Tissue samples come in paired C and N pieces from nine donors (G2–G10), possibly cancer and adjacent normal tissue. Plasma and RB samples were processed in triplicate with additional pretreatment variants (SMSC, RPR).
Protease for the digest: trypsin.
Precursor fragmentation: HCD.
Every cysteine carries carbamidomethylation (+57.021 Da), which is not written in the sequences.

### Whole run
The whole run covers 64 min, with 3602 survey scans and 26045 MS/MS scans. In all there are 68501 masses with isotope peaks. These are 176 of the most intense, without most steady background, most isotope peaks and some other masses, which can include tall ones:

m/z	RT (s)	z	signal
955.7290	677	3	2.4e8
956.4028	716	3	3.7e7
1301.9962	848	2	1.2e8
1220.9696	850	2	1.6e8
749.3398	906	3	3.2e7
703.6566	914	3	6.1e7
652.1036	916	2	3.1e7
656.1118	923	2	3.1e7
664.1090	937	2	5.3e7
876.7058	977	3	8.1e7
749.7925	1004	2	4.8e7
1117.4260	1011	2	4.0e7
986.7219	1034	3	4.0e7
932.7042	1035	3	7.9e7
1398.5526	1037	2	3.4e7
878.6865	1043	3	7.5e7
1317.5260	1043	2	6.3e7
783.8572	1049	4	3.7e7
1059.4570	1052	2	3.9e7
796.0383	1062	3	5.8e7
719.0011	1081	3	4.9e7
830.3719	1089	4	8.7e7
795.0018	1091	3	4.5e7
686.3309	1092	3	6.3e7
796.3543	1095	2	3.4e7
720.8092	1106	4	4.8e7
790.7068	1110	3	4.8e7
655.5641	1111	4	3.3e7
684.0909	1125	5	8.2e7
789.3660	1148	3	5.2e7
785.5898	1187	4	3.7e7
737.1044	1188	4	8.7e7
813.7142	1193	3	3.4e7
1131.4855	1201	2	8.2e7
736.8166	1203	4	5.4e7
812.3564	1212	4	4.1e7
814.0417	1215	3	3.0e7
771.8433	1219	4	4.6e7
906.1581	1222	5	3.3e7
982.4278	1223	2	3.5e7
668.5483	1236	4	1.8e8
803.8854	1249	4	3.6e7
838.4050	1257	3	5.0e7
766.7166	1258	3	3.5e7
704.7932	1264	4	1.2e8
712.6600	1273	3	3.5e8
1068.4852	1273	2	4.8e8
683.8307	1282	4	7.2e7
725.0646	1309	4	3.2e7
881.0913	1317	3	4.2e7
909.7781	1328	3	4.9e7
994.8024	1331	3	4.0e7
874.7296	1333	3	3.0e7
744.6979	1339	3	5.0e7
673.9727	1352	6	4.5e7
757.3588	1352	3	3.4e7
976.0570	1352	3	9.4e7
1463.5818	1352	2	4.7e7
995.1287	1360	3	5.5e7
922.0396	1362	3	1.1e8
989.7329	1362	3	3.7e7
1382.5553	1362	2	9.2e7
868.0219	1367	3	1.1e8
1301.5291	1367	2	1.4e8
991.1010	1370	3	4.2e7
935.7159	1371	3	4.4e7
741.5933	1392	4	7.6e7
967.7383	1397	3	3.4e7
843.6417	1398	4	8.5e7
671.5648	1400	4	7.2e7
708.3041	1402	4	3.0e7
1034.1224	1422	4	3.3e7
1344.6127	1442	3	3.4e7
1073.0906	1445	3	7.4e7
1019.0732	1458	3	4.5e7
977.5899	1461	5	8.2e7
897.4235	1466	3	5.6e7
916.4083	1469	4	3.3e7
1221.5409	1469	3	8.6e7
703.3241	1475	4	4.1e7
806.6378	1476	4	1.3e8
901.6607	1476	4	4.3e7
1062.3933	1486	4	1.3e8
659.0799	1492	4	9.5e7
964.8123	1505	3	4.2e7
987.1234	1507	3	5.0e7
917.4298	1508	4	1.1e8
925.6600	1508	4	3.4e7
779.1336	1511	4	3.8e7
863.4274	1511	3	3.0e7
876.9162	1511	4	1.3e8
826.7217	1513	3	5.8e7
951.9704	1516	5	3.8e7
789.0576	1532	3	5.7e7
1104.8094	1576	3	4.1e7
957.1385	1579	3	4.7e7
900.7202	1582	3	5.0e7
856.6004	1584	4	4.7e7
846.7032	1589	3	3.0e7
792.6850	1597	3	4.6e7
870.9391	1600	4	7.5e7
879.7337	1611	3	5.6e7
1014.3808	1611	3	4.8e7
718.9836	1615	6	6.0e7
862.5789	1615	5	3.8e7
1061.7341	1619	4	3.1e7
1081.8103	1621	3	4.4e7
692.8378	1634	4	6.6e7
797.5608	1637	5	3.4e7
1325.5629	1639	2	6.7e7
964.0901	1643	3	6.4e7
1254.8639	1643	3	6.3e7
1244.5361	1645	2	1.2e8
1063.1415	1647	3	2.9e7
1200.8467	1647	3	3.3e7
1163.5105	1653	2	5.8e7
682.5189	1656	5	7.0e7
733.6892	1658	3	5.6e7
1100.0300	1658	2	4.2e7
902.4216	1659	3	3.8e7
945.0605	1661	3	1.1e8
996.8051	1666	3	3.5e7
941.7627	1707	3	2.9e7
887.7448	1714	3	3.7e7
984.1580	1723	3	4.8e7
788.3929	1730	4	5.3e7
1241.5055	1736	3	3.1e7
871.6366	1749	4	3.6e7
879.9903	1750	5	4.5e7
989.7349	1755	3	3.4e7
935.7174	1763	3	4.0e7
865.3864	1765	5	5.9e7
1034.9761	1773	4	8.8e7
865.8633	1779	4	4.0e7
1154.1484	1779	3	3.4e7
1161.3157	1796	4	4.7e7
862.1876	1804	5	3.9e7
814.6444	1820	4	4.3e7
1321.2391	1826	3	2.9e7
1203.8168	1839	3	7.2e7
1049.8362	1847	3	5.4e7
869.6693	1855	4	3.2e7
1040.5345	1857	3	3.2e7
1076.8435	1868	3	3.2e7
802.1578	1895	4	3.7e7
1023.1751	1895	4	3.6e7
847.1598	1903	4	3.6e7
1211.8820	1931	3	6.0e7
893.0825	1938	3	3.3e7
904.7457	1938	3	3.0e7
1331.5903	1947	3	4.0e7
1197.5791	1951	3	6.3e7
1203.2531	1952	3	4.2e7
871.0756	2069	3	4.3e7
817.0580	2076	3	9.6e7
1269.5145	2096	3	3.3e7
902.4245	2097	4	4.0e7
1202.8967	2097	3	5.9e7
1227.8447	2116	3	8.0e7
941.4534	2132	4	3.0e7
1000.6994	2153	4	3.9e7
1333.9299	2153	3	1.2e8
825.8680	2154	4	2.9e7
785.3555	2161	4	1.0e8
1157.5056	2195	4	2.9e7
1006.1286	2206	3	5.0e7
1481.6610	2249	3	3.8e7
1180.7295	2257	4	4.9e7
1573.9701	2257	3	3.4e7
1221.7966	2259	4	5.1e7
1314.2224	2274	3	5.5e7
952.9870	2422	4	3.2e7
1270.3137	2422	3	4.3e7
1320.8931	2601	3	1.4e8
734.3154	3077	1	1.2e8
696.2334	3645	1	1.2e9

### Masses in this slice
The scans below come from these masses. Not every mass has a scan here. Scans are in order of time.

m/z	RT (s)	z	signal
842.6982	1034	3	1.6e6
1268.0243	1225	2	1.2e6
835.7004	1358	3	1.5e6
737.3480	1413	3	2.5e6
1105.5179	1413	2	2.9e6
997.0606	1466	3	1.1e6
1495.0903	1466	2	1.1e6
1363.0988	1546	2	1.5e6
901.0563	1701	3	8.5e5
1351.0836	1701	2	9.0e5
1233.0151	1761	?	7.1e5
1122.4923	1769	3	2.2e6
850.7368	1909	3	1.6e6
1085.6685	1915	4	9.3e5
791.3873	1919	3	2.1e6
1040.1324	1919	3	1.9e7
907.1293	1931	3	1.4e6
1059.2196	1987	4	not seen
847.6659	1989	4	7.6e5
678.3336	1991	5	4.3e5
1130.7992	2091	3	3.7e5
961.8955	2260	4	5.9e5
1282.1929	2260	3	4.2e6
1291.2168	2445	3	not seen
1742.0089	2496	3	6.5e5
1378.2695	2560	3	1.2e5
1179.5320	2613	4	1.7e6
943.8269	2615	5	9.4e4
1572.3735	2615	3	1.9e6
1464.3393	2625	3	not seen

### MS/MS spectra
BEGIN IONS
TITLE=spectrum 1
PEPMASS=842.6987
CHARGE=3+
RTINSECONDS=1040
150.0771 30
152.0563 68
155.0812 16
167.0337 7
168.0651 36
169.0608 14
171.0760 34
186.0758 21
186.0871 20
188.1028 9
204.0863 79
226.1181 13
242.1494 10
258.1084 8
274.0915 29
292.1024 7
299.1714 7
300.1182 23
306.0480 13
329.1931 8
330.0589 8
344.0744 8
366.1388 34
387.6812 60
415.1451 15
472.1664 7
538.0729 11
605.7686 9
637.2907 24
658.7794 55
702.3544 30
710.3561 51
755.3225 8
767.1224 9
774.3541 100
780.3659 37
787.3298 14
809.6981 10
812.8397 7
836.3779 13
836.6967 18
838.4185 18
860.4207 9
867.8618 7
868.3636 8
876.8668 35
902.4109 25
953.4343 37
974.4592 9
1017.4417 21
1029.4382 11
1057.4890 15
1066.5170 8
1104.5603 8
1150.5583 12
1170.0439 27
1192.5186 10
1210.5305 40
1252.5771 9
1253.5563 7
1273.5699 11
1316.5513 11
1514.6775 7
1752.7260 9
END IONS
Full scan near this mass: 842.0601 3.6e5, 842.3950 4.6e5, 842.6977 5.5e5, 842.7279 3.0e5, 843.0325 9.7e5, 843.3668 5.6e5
Peptide: GDAGPAGPKGEPGS[Phospho]PGEN[Deamidated]GAPGQMGPR
Assignment confidence: 30%
Peak labels:
mz,ion
329.1931,y(3)
836.6967,precursor-H2O^3
1029.4382,y(21)^2

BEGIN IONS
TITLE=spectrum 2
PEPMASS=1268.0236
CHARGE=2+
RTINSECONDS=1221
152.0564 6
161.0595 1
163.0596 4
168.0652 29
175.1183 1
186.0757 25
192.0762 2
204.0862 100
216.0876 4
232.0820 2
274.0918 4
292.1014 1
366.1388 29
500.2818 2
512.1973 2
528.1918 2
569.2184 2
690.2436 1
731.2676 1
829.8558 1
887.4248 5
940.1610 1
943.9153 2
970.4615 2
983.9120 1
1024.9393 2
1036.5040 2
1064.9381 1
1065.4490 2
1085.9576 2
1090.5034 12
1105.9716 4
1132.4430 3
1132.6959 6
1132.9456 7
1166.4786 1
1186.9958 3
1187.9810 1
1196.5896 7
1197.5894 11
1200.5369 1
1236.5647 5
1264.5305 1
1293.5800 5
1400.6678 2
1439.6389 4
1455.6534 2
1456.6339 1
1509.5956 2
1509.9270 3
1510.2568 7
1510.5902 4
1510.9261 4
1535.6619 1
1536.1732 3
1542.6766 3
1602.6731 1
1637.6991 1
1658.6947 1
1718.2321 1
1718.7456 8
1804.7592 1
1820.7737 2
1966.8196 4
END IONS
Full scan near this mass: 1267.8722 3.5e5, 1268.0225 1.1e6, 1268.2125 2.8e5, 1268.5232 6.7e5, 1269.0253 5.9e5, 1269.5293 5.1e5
Peptide: none found

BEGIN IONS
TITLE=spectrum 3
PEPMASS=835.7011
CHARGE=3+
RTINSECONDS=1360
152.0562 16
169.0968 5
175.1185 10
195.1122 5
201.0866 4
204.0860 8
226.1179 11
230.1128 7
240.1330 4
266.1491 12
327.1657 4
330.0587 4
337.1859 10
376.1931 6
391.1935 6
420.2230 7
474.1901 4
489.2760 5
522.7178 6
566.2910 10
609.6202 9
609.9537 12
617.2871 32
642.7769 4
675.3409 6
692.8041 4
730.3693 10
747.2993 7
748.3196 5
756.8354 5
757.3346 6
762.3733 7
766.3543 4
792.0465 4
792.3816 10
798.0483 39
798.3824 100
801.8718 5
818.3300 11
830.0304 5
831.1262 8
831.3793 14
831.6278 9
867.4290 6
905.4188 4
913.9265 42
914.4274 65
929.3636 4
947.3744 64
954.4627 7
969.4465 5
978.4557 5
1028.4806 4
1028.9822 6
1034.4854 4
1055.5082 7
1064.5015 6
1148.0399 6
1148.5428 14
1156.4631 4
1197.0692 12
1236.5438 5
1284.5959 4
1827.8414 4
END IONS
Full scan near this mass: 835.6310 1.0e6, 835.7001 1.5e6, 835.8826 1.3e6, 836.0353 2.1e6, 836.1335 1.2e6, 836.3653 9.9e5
Peptide: HALQNSDCTELDSGSQSGELSNR
Assignment confidence: 90%
Peak labels:
mz,ion
175.1185,y(1)
376.1931,y(3)
489.2760,y(4)
675.3409,y(6)
762.3733,y(7)
766.3543,b(7)
830.0304,precursor-NH3^3
1034.4854,y(10)
1156.4631,b(10)
1236.5438,y(12)
Likely interfering peptide: KCEAEEAEPPAATQPQTSETQTSHLPESER, charge 4, m/z 835.38; its peaks: y(3) 391.1935, y(5) 617.2871, y(6) 730.3693, b(6) 747.2993, b(7) 818.3300, y(7) 867.4290, b(8) 947.3744, y(8) 954.4627, y(9) 1055.5082

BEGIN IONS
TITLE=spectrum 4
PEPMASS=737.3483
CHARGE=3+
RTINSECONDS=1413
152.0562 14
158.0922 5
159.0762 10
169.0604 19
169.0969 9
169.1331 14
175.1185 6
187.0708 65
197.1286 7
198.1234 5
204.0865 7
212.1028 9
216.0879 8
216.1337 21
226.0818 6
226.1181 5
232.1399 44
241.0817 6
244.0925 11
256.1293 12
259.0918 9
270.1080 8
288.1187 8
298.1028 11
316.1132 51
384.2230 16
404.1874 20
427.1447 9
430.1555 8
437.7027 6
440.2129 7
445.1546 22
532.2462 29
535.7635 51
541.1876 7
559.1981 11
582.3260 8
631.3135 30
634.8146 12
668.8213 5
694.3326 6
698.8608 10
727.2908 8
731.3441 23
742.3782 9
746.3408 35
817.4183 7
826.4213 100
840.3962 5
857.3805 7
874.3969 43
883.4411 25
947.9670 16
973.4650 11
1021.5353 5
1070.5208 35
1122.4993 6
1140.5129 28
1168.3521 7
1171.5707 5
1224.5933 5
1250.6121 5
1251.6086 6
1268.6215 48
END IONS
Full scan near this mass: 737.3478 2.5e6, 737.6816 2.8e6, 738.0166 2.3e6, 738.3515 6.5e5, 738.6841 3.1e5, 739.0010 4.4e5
Peptide: [Acetyl]-SGEENPASKPTPVQDVQGDGR
Assignment confidence: 99%
Peak labels:
mz,ion
158.0922,y(1)-NH3
159.0762,a(2)
169.0604,b(2)-H2O
169.0969,internal PA
169.1331,internal PV-CO
175.1185,y(1)
187.0708,b(2)
197.1286,internal PV
198.1234,internal SK-H2O
212.1028,internal NP
216.1337,internal SK
226.0818,internal EN-H2O
232.1399,y(2)
241.0817,internal EE-H2O
244.0925,internal EN
256.1293,internal PAS
259.0918,internal EE
288.1187,a(3)
298.1028,b(3)-H2O
316.1132,b(3)
384.2230,internal PASK
404.1874,y(4)
427.1447,b(4)-H2O
430.1555,internal GEEN
437.7027,y(8)^2
440.2129,internal PVQD
445.1546,b(4)
532.2462,y(5)
535.7635,y(10)^2
541.1876,b(5)-H2O
559.1981,b(5)
582.3260,internal PASKPT
631.3135,y(6)
634.8146,y(12)^2
668.8213,b(13)^2
694.3326,y(20)^3
698.8608,y(13)^2
727.2908,b(7)
731.3441,precursor-H2O^3
742.3782,y(14)^2
746.3408,y(7)
817.4183,y(16)-H2O^2
826.4213,y(16)^2
857.3805,y(8)-NH3
874.3969,y(8)
883.4411,y(17)^2
947.9670,y(18)^2
973.4650,y(9)
1070.5208,y(10)
1122.4993,b(11)-H2O
1140.5129,b(11)
1171.5707,y(11)
1250.6121,y(12)-H2O
1251.6086,y(12)-H2O isotope
1268.6215,y(12)

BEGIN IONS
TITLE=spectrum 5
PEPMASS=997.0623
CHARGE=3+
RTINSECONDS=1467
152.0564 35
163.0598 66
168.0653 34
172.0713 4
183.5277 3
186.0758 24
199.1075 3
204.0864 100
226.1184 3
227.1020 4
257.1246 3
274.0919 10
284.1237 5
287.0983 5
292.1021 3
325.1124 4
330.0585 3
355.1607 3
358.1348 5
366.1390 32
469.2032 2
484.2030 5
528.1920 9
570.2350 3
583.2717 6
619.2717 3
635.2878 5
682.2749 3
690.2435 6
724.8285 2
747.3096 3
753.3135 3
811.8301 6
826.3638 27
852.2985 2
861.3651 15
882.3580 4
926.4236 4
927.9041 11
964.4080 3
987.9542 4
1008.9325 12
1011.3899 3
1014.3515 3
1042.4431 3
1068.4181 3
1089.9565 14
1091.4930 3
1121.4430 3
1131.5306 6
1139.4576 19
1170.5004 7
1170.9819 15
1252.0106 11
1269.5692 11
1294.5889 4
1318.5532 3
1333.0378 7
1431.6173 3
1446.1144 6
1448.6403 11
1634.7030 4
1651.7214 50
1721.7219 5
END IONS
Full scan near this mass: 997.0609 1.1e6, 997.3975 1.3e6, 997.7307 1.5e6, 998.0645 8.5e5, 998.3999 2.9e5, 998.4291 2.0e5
Peptide: NGDAYGFYNNSVK carrying about 1541 Da of N-glycan of unsettled composition
Assignment confidence: 90%
Peak labels:
mz,ion
168.0653,HexNAc-2H2O oxonium
172.0713,b(2)
186.0758,HexNAc-H2O oxonium
204.0864,HexNAc oxonium
287.0983,b(3)
358.1348,b(4)
366.1390,HexHexNAc oxonium
528.1920,Hex2HexNAc oxonium
724.8285,Y0^2
826.3638,Y1^2
927.9041,Y2^2
1008.9325,Y3^2
1089.9565,Y4^2
1170.9819,Y5^2
1448.6403,Y0
1651.7214,Y1

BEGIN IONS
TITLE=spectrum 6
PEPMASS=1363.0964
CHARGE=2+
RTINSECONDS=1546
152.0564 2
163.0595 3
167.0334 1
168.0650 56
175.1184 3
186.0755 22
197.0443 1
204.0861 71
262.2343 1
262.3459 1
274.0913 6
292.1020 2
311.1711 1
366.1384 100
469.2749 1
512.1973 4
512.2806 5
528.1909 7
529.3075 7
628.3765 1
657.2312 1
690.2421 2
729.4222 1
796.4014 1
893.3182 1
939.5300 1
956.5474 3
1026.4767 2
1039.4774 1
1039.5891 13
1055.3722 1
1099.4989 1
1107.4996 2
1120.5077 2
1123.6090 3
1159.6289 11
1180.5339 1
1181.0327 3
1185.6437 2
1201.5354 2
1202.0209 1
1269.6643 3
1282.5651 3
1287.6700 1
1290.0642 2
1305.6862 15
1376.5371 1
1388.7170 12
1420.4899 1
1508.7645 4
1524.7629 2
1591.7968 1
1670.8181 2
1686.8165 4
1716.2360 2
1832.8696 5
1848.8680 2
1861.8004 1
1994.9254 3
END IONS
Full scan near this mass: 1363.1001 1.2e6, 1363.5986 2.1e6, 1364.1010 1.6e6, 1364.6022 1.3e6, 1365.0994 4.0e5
Peptide: NLTVPGSLR carrying about 1769 Da of N-glycan of unsettled composition
Assignment confidence: 90%
Peak labels:
mz,ion
168.0650,HexNAc-2H2O oxonium
175.1184,y(1)
186.0755,HexNAc-H2O oxonium
204.0861,HexNAc oxonium
311.1711,b(3)-H2O
366.1384,HexHexNAc oxonium
512.1973,HexHexNAcFuc oxonium
512.2806,y(5)-NH3
528.1909,Hex2HexNAc oxonium
529.3075,y(5)
628.3765,y(6)
729.4222,y(7)
956.5474,Y0
1159.6289,Y1
1305.6862,Y1+Fuc
1508.7645,Y2+Fuc
1524.7629,Y3
1686.8165,Y4
1848.8680,Y5

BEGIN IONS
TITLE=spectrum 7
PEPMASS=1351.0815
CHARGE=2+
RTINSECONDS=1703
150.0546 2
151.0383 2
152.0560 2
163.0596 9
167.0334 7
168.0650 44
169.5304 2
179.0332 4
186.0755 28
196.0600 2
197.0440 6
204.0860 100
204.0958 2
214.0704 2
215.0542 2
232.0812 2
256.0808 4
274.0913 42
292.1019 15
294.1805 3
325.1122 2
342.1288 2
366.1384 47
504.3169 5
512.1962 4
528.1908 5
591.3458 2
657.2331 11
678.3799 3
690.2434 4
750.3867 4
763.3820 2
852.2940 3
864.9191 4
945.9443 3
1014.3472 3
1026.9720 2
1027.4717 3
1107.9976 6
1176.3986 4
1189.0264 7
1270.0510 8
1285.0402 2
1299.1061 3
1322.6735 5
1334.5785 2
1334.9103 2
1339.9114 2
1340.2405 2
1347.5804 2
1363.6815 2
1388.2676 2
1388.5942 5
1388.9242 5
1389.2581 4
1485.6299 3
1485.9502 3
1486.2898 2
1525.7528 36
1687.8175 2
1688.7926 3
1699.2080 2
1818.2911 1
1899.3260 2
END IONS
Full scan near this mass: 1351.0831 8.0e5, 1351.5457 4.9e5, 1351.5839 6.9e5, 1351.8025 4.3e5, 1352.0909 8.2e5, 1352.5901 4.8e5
Peptide: ALSCNVSSPIFK with an N-glycan of about 1378 Da, composition not settled
Assignment confidence: 90%
Peak labels:
mz,ion
168.0650,HexNAc-2H2O oxonium
186.0755,HexNAc-H2O oxonium
204.0860,HexNAc oxonium
294.1805,y(2)
366.1384,HexHexNAc oxonium
504.3169,y(4)
528.1908,Hex2HexNAc oxonium
591.3458,y(5)
678.3799,y(6)
763.3820,Y1^2
864.9191,Y2^2
945.9443,Y3^2
1026.9720,Y4^2
1027.4717,Y4^2 isotope
1107.9976,Y5^2
1322.6735,Y0
1525.7528,Y1

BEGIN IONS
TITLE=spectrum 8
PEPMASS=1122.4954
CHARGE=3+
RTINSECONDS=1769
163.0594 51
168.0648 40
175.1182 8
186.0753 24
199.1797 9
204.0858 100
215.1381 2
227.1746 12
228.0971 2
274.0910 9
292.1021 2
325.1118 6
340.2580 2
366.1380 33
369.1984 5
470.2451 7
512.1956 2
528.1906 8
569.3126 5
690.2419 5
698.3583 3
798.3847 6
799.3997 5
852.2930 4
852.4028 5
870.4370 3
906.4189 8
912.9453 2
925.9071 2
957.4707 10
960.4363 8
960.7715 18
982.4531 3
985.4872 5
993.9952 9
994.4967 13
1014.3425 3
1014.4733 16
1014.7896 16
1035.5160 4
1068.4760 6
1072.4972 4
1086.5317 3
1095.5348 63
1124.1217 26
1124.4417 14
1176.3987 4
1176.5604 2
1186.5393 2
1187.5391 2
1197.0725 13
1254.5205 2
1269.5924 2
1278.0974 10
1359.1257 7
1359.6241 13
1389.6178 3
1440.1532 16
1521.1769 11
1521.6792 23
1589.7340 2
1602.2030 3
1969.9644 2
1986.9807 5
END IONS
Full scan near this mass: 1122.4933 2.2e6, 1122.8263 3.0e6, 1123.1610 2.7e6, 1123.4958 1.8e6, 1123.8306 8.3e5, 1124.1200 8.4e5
Peptide: ILLTCSLNDSATEVTGHR carrying about 1378 Da of N-glycan of unsettled composition
Assignment confidence: 90%
Peak labels:
mz,ion
168.0648,HexNAc-2H2O oxonium
175.1182,y(1)
186.0753,HexNAc-H2O oxonium
199.1797,a(2)
204.0858,HexNAc oxonium
215.1381,internal LT
227.1746,b(2)
340.2580,b(3)
366.1380,HexHexNAc oxonium
369.1984,y(3)
470.2451,y(4)
528.1906,Hex2HexNAc oxonium
569.3126,y(5)
698.3583,y(6)
798.3847,Y2^3
799.3997,y(7)
852.4028,Y3^3
870.4370,y(8)
906.4189,Y4^3
957.4707,y(9)
960.4363,Y5^3
960.7715,Y5^3 isotope
993.9952,Y0^2
994.4967,Y0^2 isotope
1072.4972,y(10)
1095.5348,Y1^2
1186.5393,y(11)
1187.5391,y(11) isotope
1197.0725,Y2^2
1278.0974,Y3^2
1359.1257,Y4^2
1359.6241,Y4^2 isotope
1440.1532,Y5^2
1986.9807,Y0

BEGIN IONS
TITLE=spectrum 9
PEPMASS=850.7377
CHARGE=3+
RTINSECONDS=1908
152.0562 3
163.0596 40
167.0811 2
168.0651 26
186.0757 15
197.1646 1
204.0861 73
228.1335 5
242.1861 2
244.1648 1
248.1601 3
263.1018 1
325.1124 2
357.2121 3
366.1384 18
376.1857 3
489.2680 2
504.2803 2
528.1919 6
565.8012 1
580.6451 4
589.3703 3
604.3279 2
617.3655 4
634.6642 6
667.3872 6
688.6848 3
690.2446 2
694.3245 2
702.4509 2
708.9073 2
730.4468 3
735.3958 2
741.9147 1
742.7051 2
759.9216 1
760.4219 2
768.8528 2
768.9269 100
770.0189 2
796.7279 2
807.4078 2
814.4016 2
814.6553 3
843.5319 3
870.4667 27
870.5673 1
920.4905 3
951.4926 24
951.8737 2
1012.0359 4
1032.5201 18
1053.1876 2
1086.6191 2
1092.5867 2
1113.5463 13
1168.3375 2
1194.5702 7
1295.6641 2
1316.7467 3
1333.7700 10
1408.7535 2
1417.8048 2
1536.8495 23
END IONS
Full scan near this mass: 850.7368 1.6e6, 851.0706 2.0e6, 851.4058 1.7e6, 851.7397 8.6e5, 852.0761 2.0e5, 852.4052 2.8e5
Peptide: KLDFIILN[Glycan:HexNAc2Hex5]ETK
Assignment confidence: 90%
Peak labels:
mz,ion
168.0651,HexNAc-2H2O oxonium
186.0757,HexNAc-H2O oxonium
204.0861,HexNAc oxonium
228.1335,internal LN
242.1861,b(2)
248.1601,y(2)
263.1018,internal DF
357.2121,b(3)
366.1384,HexHexNAc oxonium
376.1857,internal LDF
489.2680,internal LDFI
504.2803,b(4)
528.1919,Hex2HexNAc oxonium
580.6451,Y2^3
589.3703,a(5)
604.3279,y(5)
617.3655,b(5)
634.6642,Y3^3
667.3872,Y0^2
688.6848,Y4^3
702.4509,a(6)
730.4468,b(6)
742.7051,Y5^3
768.9269,Y1^2
843.5319,b(7)
870.4667,Y2^2
951.4926,Y3^2
1032.5201,Y4^2
1086.6191,b(9)
1092.5867,y(9)
1113.5463,Y5^2
1333.7700,Y0
1536.8495,Y1

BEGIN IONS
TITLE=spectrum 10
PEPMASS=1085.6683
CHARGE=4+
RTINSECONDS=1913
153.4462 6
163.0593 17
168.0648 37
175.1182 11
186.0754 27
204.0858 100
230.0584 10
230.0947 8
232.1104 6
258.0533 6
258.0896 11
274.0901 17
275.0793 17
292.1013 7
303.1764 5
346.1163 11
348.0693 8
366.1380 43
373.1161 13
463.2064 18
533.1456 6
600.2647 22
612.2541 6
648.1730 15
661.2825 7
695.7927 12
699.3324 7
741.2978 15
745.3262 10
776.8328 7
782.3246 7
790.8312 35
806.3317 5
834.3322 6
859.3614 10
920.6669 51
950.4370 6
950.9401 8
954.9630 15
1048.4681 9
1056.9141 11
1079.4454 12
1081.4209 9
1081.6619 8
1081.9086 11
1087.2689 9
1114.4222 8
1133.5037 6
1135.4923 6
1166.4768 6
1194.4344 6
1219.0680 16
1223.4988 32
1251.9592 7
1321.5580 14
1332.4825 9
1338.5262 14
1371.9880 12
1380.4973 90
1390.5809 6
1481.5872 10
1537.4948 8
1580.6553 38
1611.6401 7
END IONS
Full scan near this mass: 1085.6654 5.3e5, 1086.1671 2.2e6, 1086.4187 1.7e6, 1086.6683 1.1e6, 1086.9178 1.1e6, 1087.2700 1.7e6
Peptide: CNAGFFHTLSGECVPCDCN[Deamidated]GNSNECLDGSGYCVHCQR
Assignment confidence: 95%
Peak labels:
mz,ion
175.1182,y(1)
230.0947,internal PC-CO
258.0533,b(2)-NH3
258.0896,internal PC
275.0793,b(2)
303.1764,y(2)
346.1163,b(3)
373.1161,internal PCD
463.2064,y(3)
533.1456,internal PCDC
600.2647,y(4)
612.2541,y(10)^2
648.1730,internal PCDCN[Deamidated]
661.2825,b(12)^2
699.3324,y(5)
741.2978,b(13)^2
782.3246,b(14)-NH3^2
790.8312,b(14)^2
806.3317,a(7)
834.3322,b(7)
859.3614,y(6)
920.6669,y(23)^3
1048.4681,b(9)
1079.4454,y(8)
1114.4222,b(19)^2
1135.4923,b(10)
1166.4768,y(9)
1194.4344,y(20)^2
1223.4988,y(10)
1251.9592,y(21)^2
1321.5580,b(12)
1338.5262,y(11)
1371.9880,y(23)-NH3^2
1380.4973,y(23)^2
1481.5872,b(13)
1580.6553,b(14)
1611.6401,y(13)

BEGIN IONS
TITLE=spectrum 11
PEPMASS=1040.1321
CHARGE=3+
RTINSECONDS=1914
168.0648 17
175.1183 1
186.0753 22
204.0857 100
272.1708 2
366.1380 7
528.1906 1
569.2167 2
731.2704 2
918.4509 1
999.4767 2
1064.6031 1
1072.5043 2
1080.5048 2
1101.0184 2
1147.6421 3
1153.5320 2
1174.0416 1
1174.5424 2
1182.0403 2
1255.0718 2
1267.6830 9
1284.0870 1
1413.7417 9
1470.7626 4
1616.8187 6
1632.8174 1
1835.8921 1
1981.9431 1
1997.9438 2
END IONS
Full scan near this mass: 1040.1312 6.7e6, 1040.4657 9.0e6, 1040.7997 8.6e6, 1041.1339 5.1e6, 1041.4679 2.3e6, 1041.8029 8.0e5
Peptide: unidentified

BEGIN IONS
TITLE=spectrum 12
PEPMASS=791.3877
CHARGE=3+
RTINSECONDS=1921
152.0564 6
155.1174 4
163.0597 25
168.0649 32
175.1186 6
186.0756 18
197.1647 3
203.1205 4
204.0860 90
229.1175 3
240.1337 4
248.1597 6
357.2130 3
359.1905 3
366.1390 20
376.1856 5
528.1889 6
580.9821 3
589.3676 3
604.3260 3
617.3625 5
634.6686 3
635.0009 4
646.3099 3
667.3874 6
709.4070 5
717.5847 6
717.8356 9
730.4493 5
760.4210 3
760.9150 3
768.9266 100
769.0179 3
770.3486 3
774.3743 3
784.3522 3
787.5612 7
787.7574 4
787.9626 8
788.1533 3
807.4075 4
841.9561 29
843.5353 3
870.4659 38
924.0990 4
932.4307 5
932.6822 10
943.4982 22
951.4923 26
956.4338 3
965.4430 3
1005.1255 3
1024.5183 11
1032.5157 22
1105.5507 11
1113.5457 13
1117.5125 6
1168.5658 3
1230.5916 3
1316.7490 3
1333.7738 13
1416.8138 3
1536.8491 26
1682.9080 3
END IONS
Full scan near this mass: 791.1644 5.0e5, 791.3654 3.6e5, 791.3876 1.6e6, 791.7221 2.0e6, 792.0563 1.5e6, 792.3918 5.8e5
Peptide: KLDFIILN[Glycan:HexNAc2Hex3Fuc1]ETK
Assignment confidence: 90%
Peak labels:
mz,ion
168.0649,HexNAc-2H2O oxonium
186.0756,HexNAc-H2O oxonium
204.0860,HexNAc oxonium
229.1175,internal LD
248.1597,y(2)
357.2130,b(3)
359.1905,y(3)-H2O
366.1390,HexHexNAc oxonium
376.1856,internal LDF
528.1889,Hex2HexNAc oxonium
589.3676,a(5)
604.3260,y(5)
617.3625,b(5)
634.6686,Y3^3
635.0009,Y3^3 isotope
667.3874,Y0^2
730.4493,b(6)
768.9266,Y1^2
841.9561,Y1+Fuc^2
843.5353,b(7)
870.4659,Y2^2
943.4982,Y2+Fuc^2
951.4923,Y3^2
1032.5157,Y4^2
1113.5457,Y5^2
1333.7738,Y0
1536.8491,Y1
1682.9080,Y1+Fuc

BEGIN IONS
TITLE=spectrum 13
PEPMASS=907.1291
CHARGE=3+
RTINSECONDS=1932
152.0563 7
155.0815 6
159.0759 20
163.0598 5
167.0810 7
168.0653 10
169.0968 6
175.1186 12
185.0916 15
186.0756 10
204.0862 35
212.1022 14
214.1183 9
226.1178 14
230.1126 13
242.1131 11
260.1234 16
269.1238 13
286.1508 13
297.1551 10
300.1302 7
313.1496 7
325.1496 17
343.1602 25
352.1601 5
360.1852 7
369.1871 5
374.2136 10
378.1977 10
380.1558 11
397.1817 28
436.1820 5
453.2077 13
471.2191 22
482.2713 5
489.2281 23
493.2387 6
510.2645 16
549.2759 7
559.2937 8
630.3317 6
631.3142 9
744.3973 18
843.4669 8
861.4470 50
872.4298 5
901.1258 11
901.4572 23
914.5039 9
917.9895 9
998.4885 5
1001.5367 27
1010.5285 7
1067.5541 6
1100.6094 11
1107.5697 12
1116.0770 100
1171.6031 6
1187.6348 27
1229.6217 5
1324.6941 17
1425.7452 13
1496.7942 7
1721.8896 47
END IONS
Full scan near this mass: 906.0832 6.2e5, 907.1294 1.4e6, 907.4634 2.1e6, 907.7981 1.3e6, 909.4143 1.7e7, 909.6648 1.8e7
Peptide: TGTTQPNGQIPQATHSVSAVLQEAQR
Assignment confidence: 99%
Peak labels:
mz,ion
159.0759,b(2)
175.1186,y(1)
212.1022,internal PN
226.1178,internal QP
230.1126,internal TQ
242.1131,b(3)-H2O
260.1234,b(3)
269.1238,internal PNG
286.1508,y(2)-NH3
297.1551,internal PQA
300.1302,internal NGQ
343.1602,b(4)-H2O
374.2136,y(3)
397.1817,internal QPNG
471.2191,b(5)-H2O
489.2281,b(5)
510.2645,internal PNGQI
631.3142,y(5)
744.3973,y(6)
843.4669,y(7)
861.4470,y(16)^2
901.1258,precursor-H2O^3
901.4572,precursor-NH3^3
914.5039,y(8)
917.9895,y(17)^2
998.4885,b(10)
1001.5367,y(9)
1010.5285,y(19)^2
1067.5541,y(20)^2
1100.6094,y(10)
1107.5697,y(21)-NH3^2
1116.0770,y(21)^2
1171.6031,y(22)-NH3^2
1187.6348,y(11)
1324.6941,y(12)
1425.7452,y(13)
1721.8896,y(16)

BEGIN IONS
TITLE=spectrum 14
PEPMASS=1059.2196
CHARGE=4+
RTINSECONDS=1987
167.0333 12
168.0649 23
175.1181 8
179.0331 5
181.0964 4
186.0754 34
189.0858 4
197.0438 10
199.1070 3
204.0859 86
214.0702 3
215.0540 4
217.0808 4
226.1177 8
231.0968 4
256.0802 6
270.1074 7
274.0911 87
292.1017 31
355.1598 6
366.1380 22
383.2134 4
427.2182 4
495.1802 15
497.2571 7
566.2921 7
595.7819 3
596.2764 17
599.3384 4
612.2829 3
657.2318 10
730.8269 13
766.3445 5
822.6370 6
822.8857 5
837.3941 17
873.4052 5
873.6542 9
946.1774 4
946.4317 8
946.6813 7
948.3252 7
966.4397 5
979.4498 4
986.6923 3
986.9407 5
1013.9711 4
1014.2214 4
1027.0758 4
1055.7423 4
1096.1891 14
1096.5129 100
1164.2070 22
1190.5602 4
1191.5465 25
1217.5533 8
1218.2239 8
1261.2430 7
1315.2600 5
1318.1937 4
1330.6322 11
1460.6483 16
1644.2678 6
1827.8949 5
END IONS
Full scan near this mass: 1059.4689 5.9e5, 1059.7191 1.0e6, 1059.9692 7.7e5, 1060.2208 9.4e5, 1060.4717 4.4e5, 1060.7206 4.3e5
Peptide: unknown

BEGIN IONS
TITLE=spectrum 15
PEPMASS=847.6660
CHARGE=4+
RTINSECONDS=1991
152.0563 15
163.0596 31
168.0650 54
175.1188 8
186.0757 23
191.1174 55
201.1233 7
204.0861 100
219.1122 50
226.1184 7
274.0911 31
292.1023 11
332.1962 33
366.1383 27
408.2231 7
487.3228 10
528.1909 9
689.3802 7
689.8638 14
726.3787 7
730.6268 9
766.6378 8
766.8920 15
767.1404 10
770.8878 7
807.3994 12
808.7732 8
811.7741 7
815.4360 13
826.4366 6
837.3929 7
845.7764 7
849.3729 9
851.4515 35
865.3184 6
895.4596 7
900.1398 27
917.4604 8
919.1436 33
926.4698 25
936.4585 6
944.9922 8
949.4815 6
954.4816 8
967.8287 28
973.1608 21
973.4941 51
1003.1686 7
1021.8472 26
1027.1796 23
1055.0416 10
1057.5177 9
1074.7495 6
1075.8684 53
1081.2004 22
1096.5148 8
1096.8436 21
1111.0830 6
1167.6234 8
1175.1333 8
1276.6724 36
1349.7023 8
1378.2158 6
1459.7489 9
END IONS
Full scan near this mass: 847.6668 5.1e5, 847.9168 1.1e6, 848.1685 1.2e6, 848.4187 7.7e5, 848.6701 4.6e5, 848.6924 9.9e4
Peptide: AFLLSLAALRDNHTHSDIQVK with an N-glycan of about 1038 Da, composition not settled
Assignment confidence: 90%
Peak labels:
mz,ion
168.0650,HexNAc-2H2O oxonium
186.0757,HexNAc-H2O oxonium
191.1174,a(2)
201.1233,internal LS
204.0861,HexNAc oxonium
219.1122,b(2)
332.1962,b(3)
366.1383,HexHexNAc oxonium
487.3228,y(4)
528.1909,Hex2HexNAc oxonium
689.3802,y(6)
826.4366,y(7)
851.4515,Y1^3
900.1398,Y1+Fuc^3
919.1436,Y2^3
967.8287,Y2+Fuc^3
973.1608,Y3^3
973.4941,Y3^3 isotope
1027.1796,Y4^3
1081.2004,Y5^3
1175.1333,Y0^2
1276.6724,Y1^2
1349.7023,Y1+Fuc^2
1378.2158,Y2^2

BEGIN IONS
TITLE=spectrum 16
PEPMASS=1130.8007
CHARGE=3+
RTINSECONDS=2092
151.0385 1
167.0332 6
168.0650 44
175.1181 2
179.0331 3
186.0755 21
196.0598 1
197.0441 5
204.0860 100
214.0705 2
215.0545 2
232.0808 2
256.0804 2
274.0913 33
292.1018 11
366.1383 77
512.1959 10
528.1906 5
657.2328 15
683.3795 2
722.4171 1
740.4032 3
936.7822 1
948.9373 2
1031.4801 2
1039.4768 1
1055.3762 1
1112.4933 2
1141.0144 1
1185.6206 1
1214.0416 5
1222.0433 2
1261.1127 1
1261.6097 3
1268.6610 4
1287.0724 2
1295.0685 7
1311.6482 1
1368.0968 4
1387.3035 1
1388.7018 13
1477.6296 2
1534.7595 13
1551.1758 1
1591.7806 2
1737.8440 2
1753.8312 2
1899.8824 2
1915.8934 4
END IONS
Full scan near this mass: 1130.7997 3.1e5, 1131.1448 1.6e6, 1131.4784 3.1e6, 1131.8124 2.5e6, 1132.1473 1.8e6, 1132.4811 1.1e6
Peptide: SYNVTSVLFR with an N-glycan of about 2205 Da, composition not settled
Assignment confidence: 90%
Peak labels:
mz,ion
168.0650,HexNAc-2H2O oxonium
175.1181,y(1)
186.0755,HexNAc-H2O oxonium
204.0860,HexNAc oxonium
274.0913,NeuAc-H2O oxonium
292.1018,NeuAc oxonium
366.1383,HexHexNAc oxonium
528.1906,Hex2HexNAc oxonium
657.2328,HexHexNAcNeuAc oxonium
722.4171,y(6)
1039.4768,Y5^2
1185.6206,Y0
1388.7018,Y1
1591.7806,Y2
1753.8312,Y3
1915.8934,Y4

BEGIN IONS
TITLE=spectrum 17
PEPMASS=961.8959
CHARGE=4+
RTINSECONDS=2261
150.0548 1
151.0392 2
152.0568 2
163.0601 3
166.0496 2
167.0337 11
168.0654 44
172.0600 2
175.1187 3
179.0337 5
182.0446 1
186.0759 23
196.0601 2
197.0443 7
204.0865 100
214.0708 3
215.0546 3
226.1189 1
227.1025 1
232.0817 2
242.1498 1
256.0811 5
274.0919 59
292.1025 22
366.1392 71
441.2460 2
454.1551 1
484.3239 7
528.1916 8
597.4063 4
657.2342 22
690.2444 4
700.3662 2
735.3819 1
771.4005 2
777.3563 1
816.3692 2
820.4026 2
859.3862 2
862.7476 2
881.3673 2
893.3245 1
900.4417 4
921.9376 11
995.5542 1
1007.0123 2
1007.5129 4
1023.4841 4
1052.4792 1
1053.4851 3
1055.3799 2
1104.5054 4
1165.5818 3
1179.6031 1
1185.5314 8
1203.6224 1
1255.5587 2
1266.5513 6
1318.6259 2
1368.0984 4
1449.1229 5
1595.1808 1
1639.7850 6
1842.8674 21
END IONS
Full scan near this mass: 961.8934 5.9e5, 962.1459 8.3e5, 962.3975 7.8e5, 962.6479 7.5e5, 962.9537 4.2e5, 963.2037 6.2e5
Peptide: AGLQAFFQVQECN[Glycan:HexNAc4Hex5NeuAc2]K
Assignment confidence: 90%
Peak labels:
mz,ion
168.0654,HexNAc-2H2O oxonium
186.0759,HexNAc-H2O oxonium
204.0865,HexNAc oxonium
242.1498,b(3)
274.0919,NeuAc-H2O oxonium
292.1025,NeuAc oxonium
366.1392,HexHexNAc oxonium
441.2460,b(5)
528.1916,Hex2HexNAc oxonium
657.2342,HexHexNAcNeuAc oxonium
735.3819,b(7)
777.3563,y(6)
820.4026,Y0^2
921.9376,Y1^2
1023.4841,Y2^2
1052.4792,y(8)
1104.5054,Y3^2
1185.5314,Y4^2
1266.5513,Y5^2
1639.7850,Y0
1842.8674,Y1

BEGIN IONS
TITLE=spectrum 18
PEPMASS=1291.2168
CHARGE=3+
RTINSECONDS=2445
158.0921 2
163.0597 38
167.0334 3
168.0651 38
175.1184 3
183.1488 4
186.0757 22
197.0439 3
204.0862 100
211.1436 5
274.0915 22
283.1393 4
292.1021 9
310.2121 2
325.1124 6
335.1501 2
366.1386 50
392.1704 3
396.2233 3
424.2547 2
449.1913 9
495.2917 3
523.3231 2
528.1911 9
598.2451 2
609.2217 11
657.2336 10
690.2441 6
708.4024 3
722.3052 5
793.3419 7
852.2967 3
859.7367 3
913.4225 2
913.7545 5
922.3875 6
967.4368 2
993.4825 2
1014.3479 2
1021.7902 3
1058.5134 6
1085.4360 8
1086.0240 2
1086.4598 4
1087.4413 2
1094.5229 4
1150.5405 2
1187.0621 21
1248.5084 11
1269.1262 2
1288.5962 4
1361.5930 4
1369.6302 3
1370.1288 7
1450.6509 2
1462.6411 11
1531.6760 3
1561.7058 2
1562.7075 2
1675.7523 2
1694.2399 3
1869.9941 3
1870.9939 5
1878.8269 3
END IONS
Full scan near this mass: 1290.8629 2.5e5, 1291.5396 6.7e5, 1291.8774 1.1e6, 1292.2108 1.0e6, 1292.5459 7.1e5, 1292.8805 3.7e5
Peptide: unknown

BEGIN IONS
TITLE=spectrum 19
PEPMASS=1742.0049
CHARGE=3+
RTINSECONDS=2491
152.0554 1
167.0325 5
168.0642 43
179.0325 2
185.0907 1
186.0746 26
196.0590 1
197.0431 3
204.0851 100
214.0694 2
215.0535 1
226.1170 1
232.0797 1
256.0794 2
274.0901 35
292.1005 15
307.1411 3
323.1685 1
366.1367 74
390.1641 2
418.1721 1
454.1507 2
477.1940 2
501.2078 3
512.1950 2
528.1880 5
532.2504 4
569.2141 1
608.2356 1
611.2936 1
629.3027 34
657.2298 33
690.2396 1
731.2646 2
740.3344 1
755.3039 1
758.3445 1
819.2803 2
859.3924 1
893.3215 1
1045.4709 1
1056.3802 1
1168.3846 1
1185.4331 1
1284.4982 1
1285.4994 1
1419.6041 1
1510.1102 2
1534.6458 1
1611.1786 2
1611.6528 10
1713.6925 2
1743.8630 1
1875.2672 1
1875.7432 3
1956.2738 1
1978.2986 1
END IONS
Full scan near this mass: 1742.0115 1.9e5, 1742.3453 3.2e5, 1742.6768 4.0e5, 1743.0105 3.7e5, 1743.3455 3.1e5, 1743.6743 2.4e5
Peptide: none found

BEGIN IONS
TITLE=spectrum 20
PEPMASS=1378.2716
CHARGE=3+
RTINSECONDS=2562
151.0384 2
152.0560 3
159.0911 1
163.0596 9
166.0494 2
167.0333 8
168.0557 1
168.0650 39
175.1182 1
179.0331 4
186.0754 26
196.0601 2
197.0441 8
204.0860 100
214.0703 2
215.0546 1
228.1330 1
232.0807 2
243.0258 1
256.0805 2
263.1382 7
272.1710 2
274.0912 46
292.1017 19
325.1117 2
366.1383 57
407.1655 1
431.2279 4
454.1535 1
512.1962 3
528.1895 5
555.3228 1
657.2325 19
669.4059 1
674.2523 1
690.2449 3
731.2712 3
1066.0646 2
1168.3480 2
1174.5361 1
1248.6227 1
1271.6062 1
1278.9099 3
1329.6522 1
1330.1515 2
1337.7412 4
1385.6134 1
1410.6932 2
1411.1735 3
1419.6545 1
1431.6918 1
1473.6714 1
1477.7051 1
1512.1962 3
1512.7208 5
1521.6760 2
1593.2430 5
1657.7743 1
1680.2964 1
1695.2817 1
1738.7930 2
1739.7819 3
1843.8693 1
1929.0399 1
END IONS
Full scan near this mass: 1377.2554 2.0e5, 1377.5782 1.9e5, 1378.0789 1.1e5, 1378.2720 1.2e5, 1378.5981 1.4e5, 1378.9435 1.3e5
Peptide: LNYSLPTGQWVGVQLPR plus an N-glycan near 2205 Da; its composition is open
Assignment confidence: 90%
Peak labels:
mz,ion
159.0911,immonium W
168.0650,HexNAc-2H2O oxonium
175.1182,y(1)
186.0754,HexNAc-H2O oxonium
204.0860,HexNAc oxonium
228.1330,b(2)
272.1710,y(2)
274.0912,NeuAc-H2O oxonium
292.1017,NeuAc oxonium
366.1383,HexHexNAc oxonium
528.1895,Hex2HexNAc oxonium
657.2325,HexHexNAcNeuAc oxonium
669.4059,y(6)
1066.0646,Y1^2
1248.6227,Y3^2
1329.6522,Y4^2
1330.1515,Y4^2 isotope
1337.7412,y(12)
1410.6932,Y5^2

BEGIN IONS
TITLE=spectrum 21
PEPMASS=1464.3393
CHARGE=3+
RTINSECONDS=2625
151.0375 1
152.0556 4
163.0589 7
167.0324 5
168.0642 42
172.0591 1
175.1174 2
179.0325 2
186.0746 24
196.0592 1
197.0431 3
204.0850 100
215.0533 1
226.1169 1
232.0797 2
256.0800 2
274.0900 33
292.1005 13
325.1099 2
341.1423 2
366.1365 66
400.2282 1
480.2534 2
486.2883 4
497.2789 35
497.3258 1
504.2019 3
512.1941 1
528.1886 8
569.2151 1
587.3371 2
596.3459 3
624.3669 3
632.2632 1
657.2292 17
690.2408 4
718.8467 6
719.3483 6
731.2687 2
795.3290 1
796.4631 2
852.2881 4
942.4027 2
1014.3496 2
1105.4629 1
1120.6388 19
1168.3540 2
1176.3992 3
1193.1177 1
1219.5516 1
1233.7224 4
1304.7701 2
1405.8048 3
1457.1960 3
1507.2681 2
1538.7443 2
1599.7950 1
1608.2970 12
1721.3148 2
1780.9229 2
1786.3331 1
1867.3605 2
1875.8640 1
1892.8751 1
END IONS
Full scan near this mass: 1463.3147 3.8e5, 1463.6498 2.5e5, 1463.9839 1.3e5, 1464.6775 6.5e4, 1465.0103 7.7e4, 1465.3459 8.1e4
Peptide: unidentified

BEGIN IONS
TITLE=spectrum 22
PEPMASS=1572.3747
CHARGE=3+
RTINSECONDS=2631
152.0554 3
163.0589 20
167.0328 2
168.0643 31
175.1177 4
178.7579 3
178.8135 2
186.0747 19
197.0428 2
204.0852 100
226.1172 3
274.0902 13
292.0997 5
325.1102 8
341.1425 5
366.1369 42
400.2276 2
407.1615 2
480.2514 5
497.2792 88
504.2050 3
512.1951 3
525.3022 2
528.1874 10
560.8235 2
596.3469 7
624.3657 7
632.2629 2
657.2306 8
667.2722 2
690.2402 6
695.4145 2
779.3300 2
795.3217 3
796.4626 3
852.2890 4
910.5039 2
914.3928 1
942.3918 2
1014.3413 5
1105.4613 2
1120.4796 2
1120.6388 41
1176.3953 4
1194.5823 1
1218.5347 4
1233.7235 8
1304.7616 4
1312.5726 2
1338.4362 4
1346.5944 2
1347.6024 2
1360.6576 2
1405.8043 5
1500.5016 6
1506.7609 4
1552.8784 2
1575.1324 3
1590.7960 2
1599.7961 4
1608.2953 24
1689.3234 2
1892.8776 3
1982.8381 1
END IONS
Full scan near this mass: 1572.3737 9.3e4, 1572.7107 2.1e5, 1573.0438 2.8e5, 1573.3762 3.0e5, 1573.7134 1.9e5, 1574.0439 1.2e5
Peptide: YPQDYQFYIQNFTALPLNTVVPPQR with an N-glycan of about 1703 Da, composition not settled
Assignment confidence: 90%
Peak labels:
mz,ion
168.0643,HexNAc-2H2O oxonium
175.1177,y(1)
186.0747,HexNAc-H2O oxonium
204.0852,HexNAc oxonium
226.1172,internal PQ
341.1425,internal PQD
366.1369,HexHexNAc oxonium
400.2276,y(3)
480.2514,y(4)-NH3
497.2792,y(4)
504.2050,b(4)
525.3022,internal PLNTV
528.1874,Hex2HexNAc oxonium
560.8235,y(10)^2
596.3469,y(5)
624.3657,internal PLNTVV
632.2629,internal PQDYQ
667.2722,b(5)
695.4145,y(6)
779.3300,internal PQDYQF
795.3217,b(6)
796.4626,y(7)
910.5039,y(8)
914.3928,a(7)
942.3918,b(7)
1105.4613,b(8)
1120.6388,y(10)
1218.5347,b(9)
1233.7235,y(11)
1304.7616,y(12)
1346.5944,b(10)
1347.6024,b(10) isotope
1405.8043,y(13)
1506.7609,Y0^2
1552.8784,y(14)
1608.2953,Y1^2
1892.8776,b(15)

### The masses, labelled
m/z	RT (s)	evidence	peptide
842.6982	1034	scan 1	GDAGPAGPKGEPGS[Phospho]PGEN[Deamidated]GAPGQMGPR (only a guess)
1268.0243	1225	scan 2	unlabelled
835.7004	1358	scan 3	HALQNSDCTELDSGSQSGELSNR
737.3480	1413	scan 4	[Acetyl]-SGEENPASKPTPVQDVQGDGR
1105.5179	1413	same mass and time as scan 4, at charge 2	[Acetyl]-SGEENPASKPTPVQDVQGDGR
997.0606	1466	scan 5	NGDAYGFYNNSVK with an N-glycan of about 1541 Da, composition not settled
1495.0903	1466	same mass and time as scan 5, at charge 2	NGDAYGFYNNSVK, glycosylated (about 1541 Da of glycan, composition uncertain)
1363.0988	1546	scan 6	NLTVPGSLR with an N-glycan of about 1769 Da, composition not settled
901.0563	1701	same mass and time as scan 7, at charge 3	ALSCNVSSPIFK carrying about 1378 Da of N-glycan of unsettled composition
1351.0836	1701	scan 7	ALSCNVSSPIFK with an N-glycan of about 1378 Da, composition not settled
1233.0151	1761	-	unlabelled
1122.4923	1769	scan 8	ILLTCSLNDSATEVTGHR plus an N-glycan near 1378 Da; its composition is open
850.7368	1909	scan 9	KLDFIILN[Glycan:HexNAc2Hex5]ETK
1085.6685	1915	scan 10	CNAGFFHTLSGECVPCDCN[Deamidated]GNSNECLDGSGYCVHCQR
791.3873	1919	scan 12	KLDFIILN[Glycan:HexNAc2Hex3Fuc1]ETK
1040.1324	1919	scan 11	unlabelled
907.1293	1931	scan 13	TGTTQPNGQIPQATHSVSAVLQEAQR
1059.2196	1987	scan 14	unlabelled
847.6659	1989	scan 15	AFLLSLAALRDNHTHSDIQVK plus an N-glycan near 1038 Da; its composition is open
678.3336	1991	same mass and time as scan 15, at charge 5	AFLLSLAALRDNHTHSDIQVK with an N-glycan of about 1038 Da, composition not settled
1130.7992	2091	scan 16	SYNVTSVLFR with an N-glycan of about 2205 Da, composition not settled
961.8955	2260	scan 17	AGLQAFFQVQECN[Glycan:HexNAc4Hex5NeuAc2]K
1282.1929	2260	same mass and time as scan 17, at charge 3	AGLQAFFQVQECN[Glycan:HexNAc4Hex5NeuAc2]K
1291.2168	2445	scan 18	unlabelled
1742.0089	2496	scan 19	unlabelled
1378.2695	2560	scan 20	LNYSLPTGQWVGVQLPR carrying about 2205 Da of N-glycan of unsettled composition
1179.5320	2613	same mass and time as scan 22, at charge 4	YPQDYQFYIQNFTALPLNTVVPPQR, glycosylated (about 1703 Da of glycan, composition uncertain)
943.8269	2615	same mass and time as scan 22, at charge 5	YPQDYQFYIQNFTALPLNTVVPPQR with an N-glycan of about 1703 Da, composition not settled
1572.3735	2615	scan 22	YPQDYQFYIQNFTALPLNTVVPPQR carrying about 1703 Da of N-glycan of unsettled composition
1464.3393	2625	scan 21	unlabelled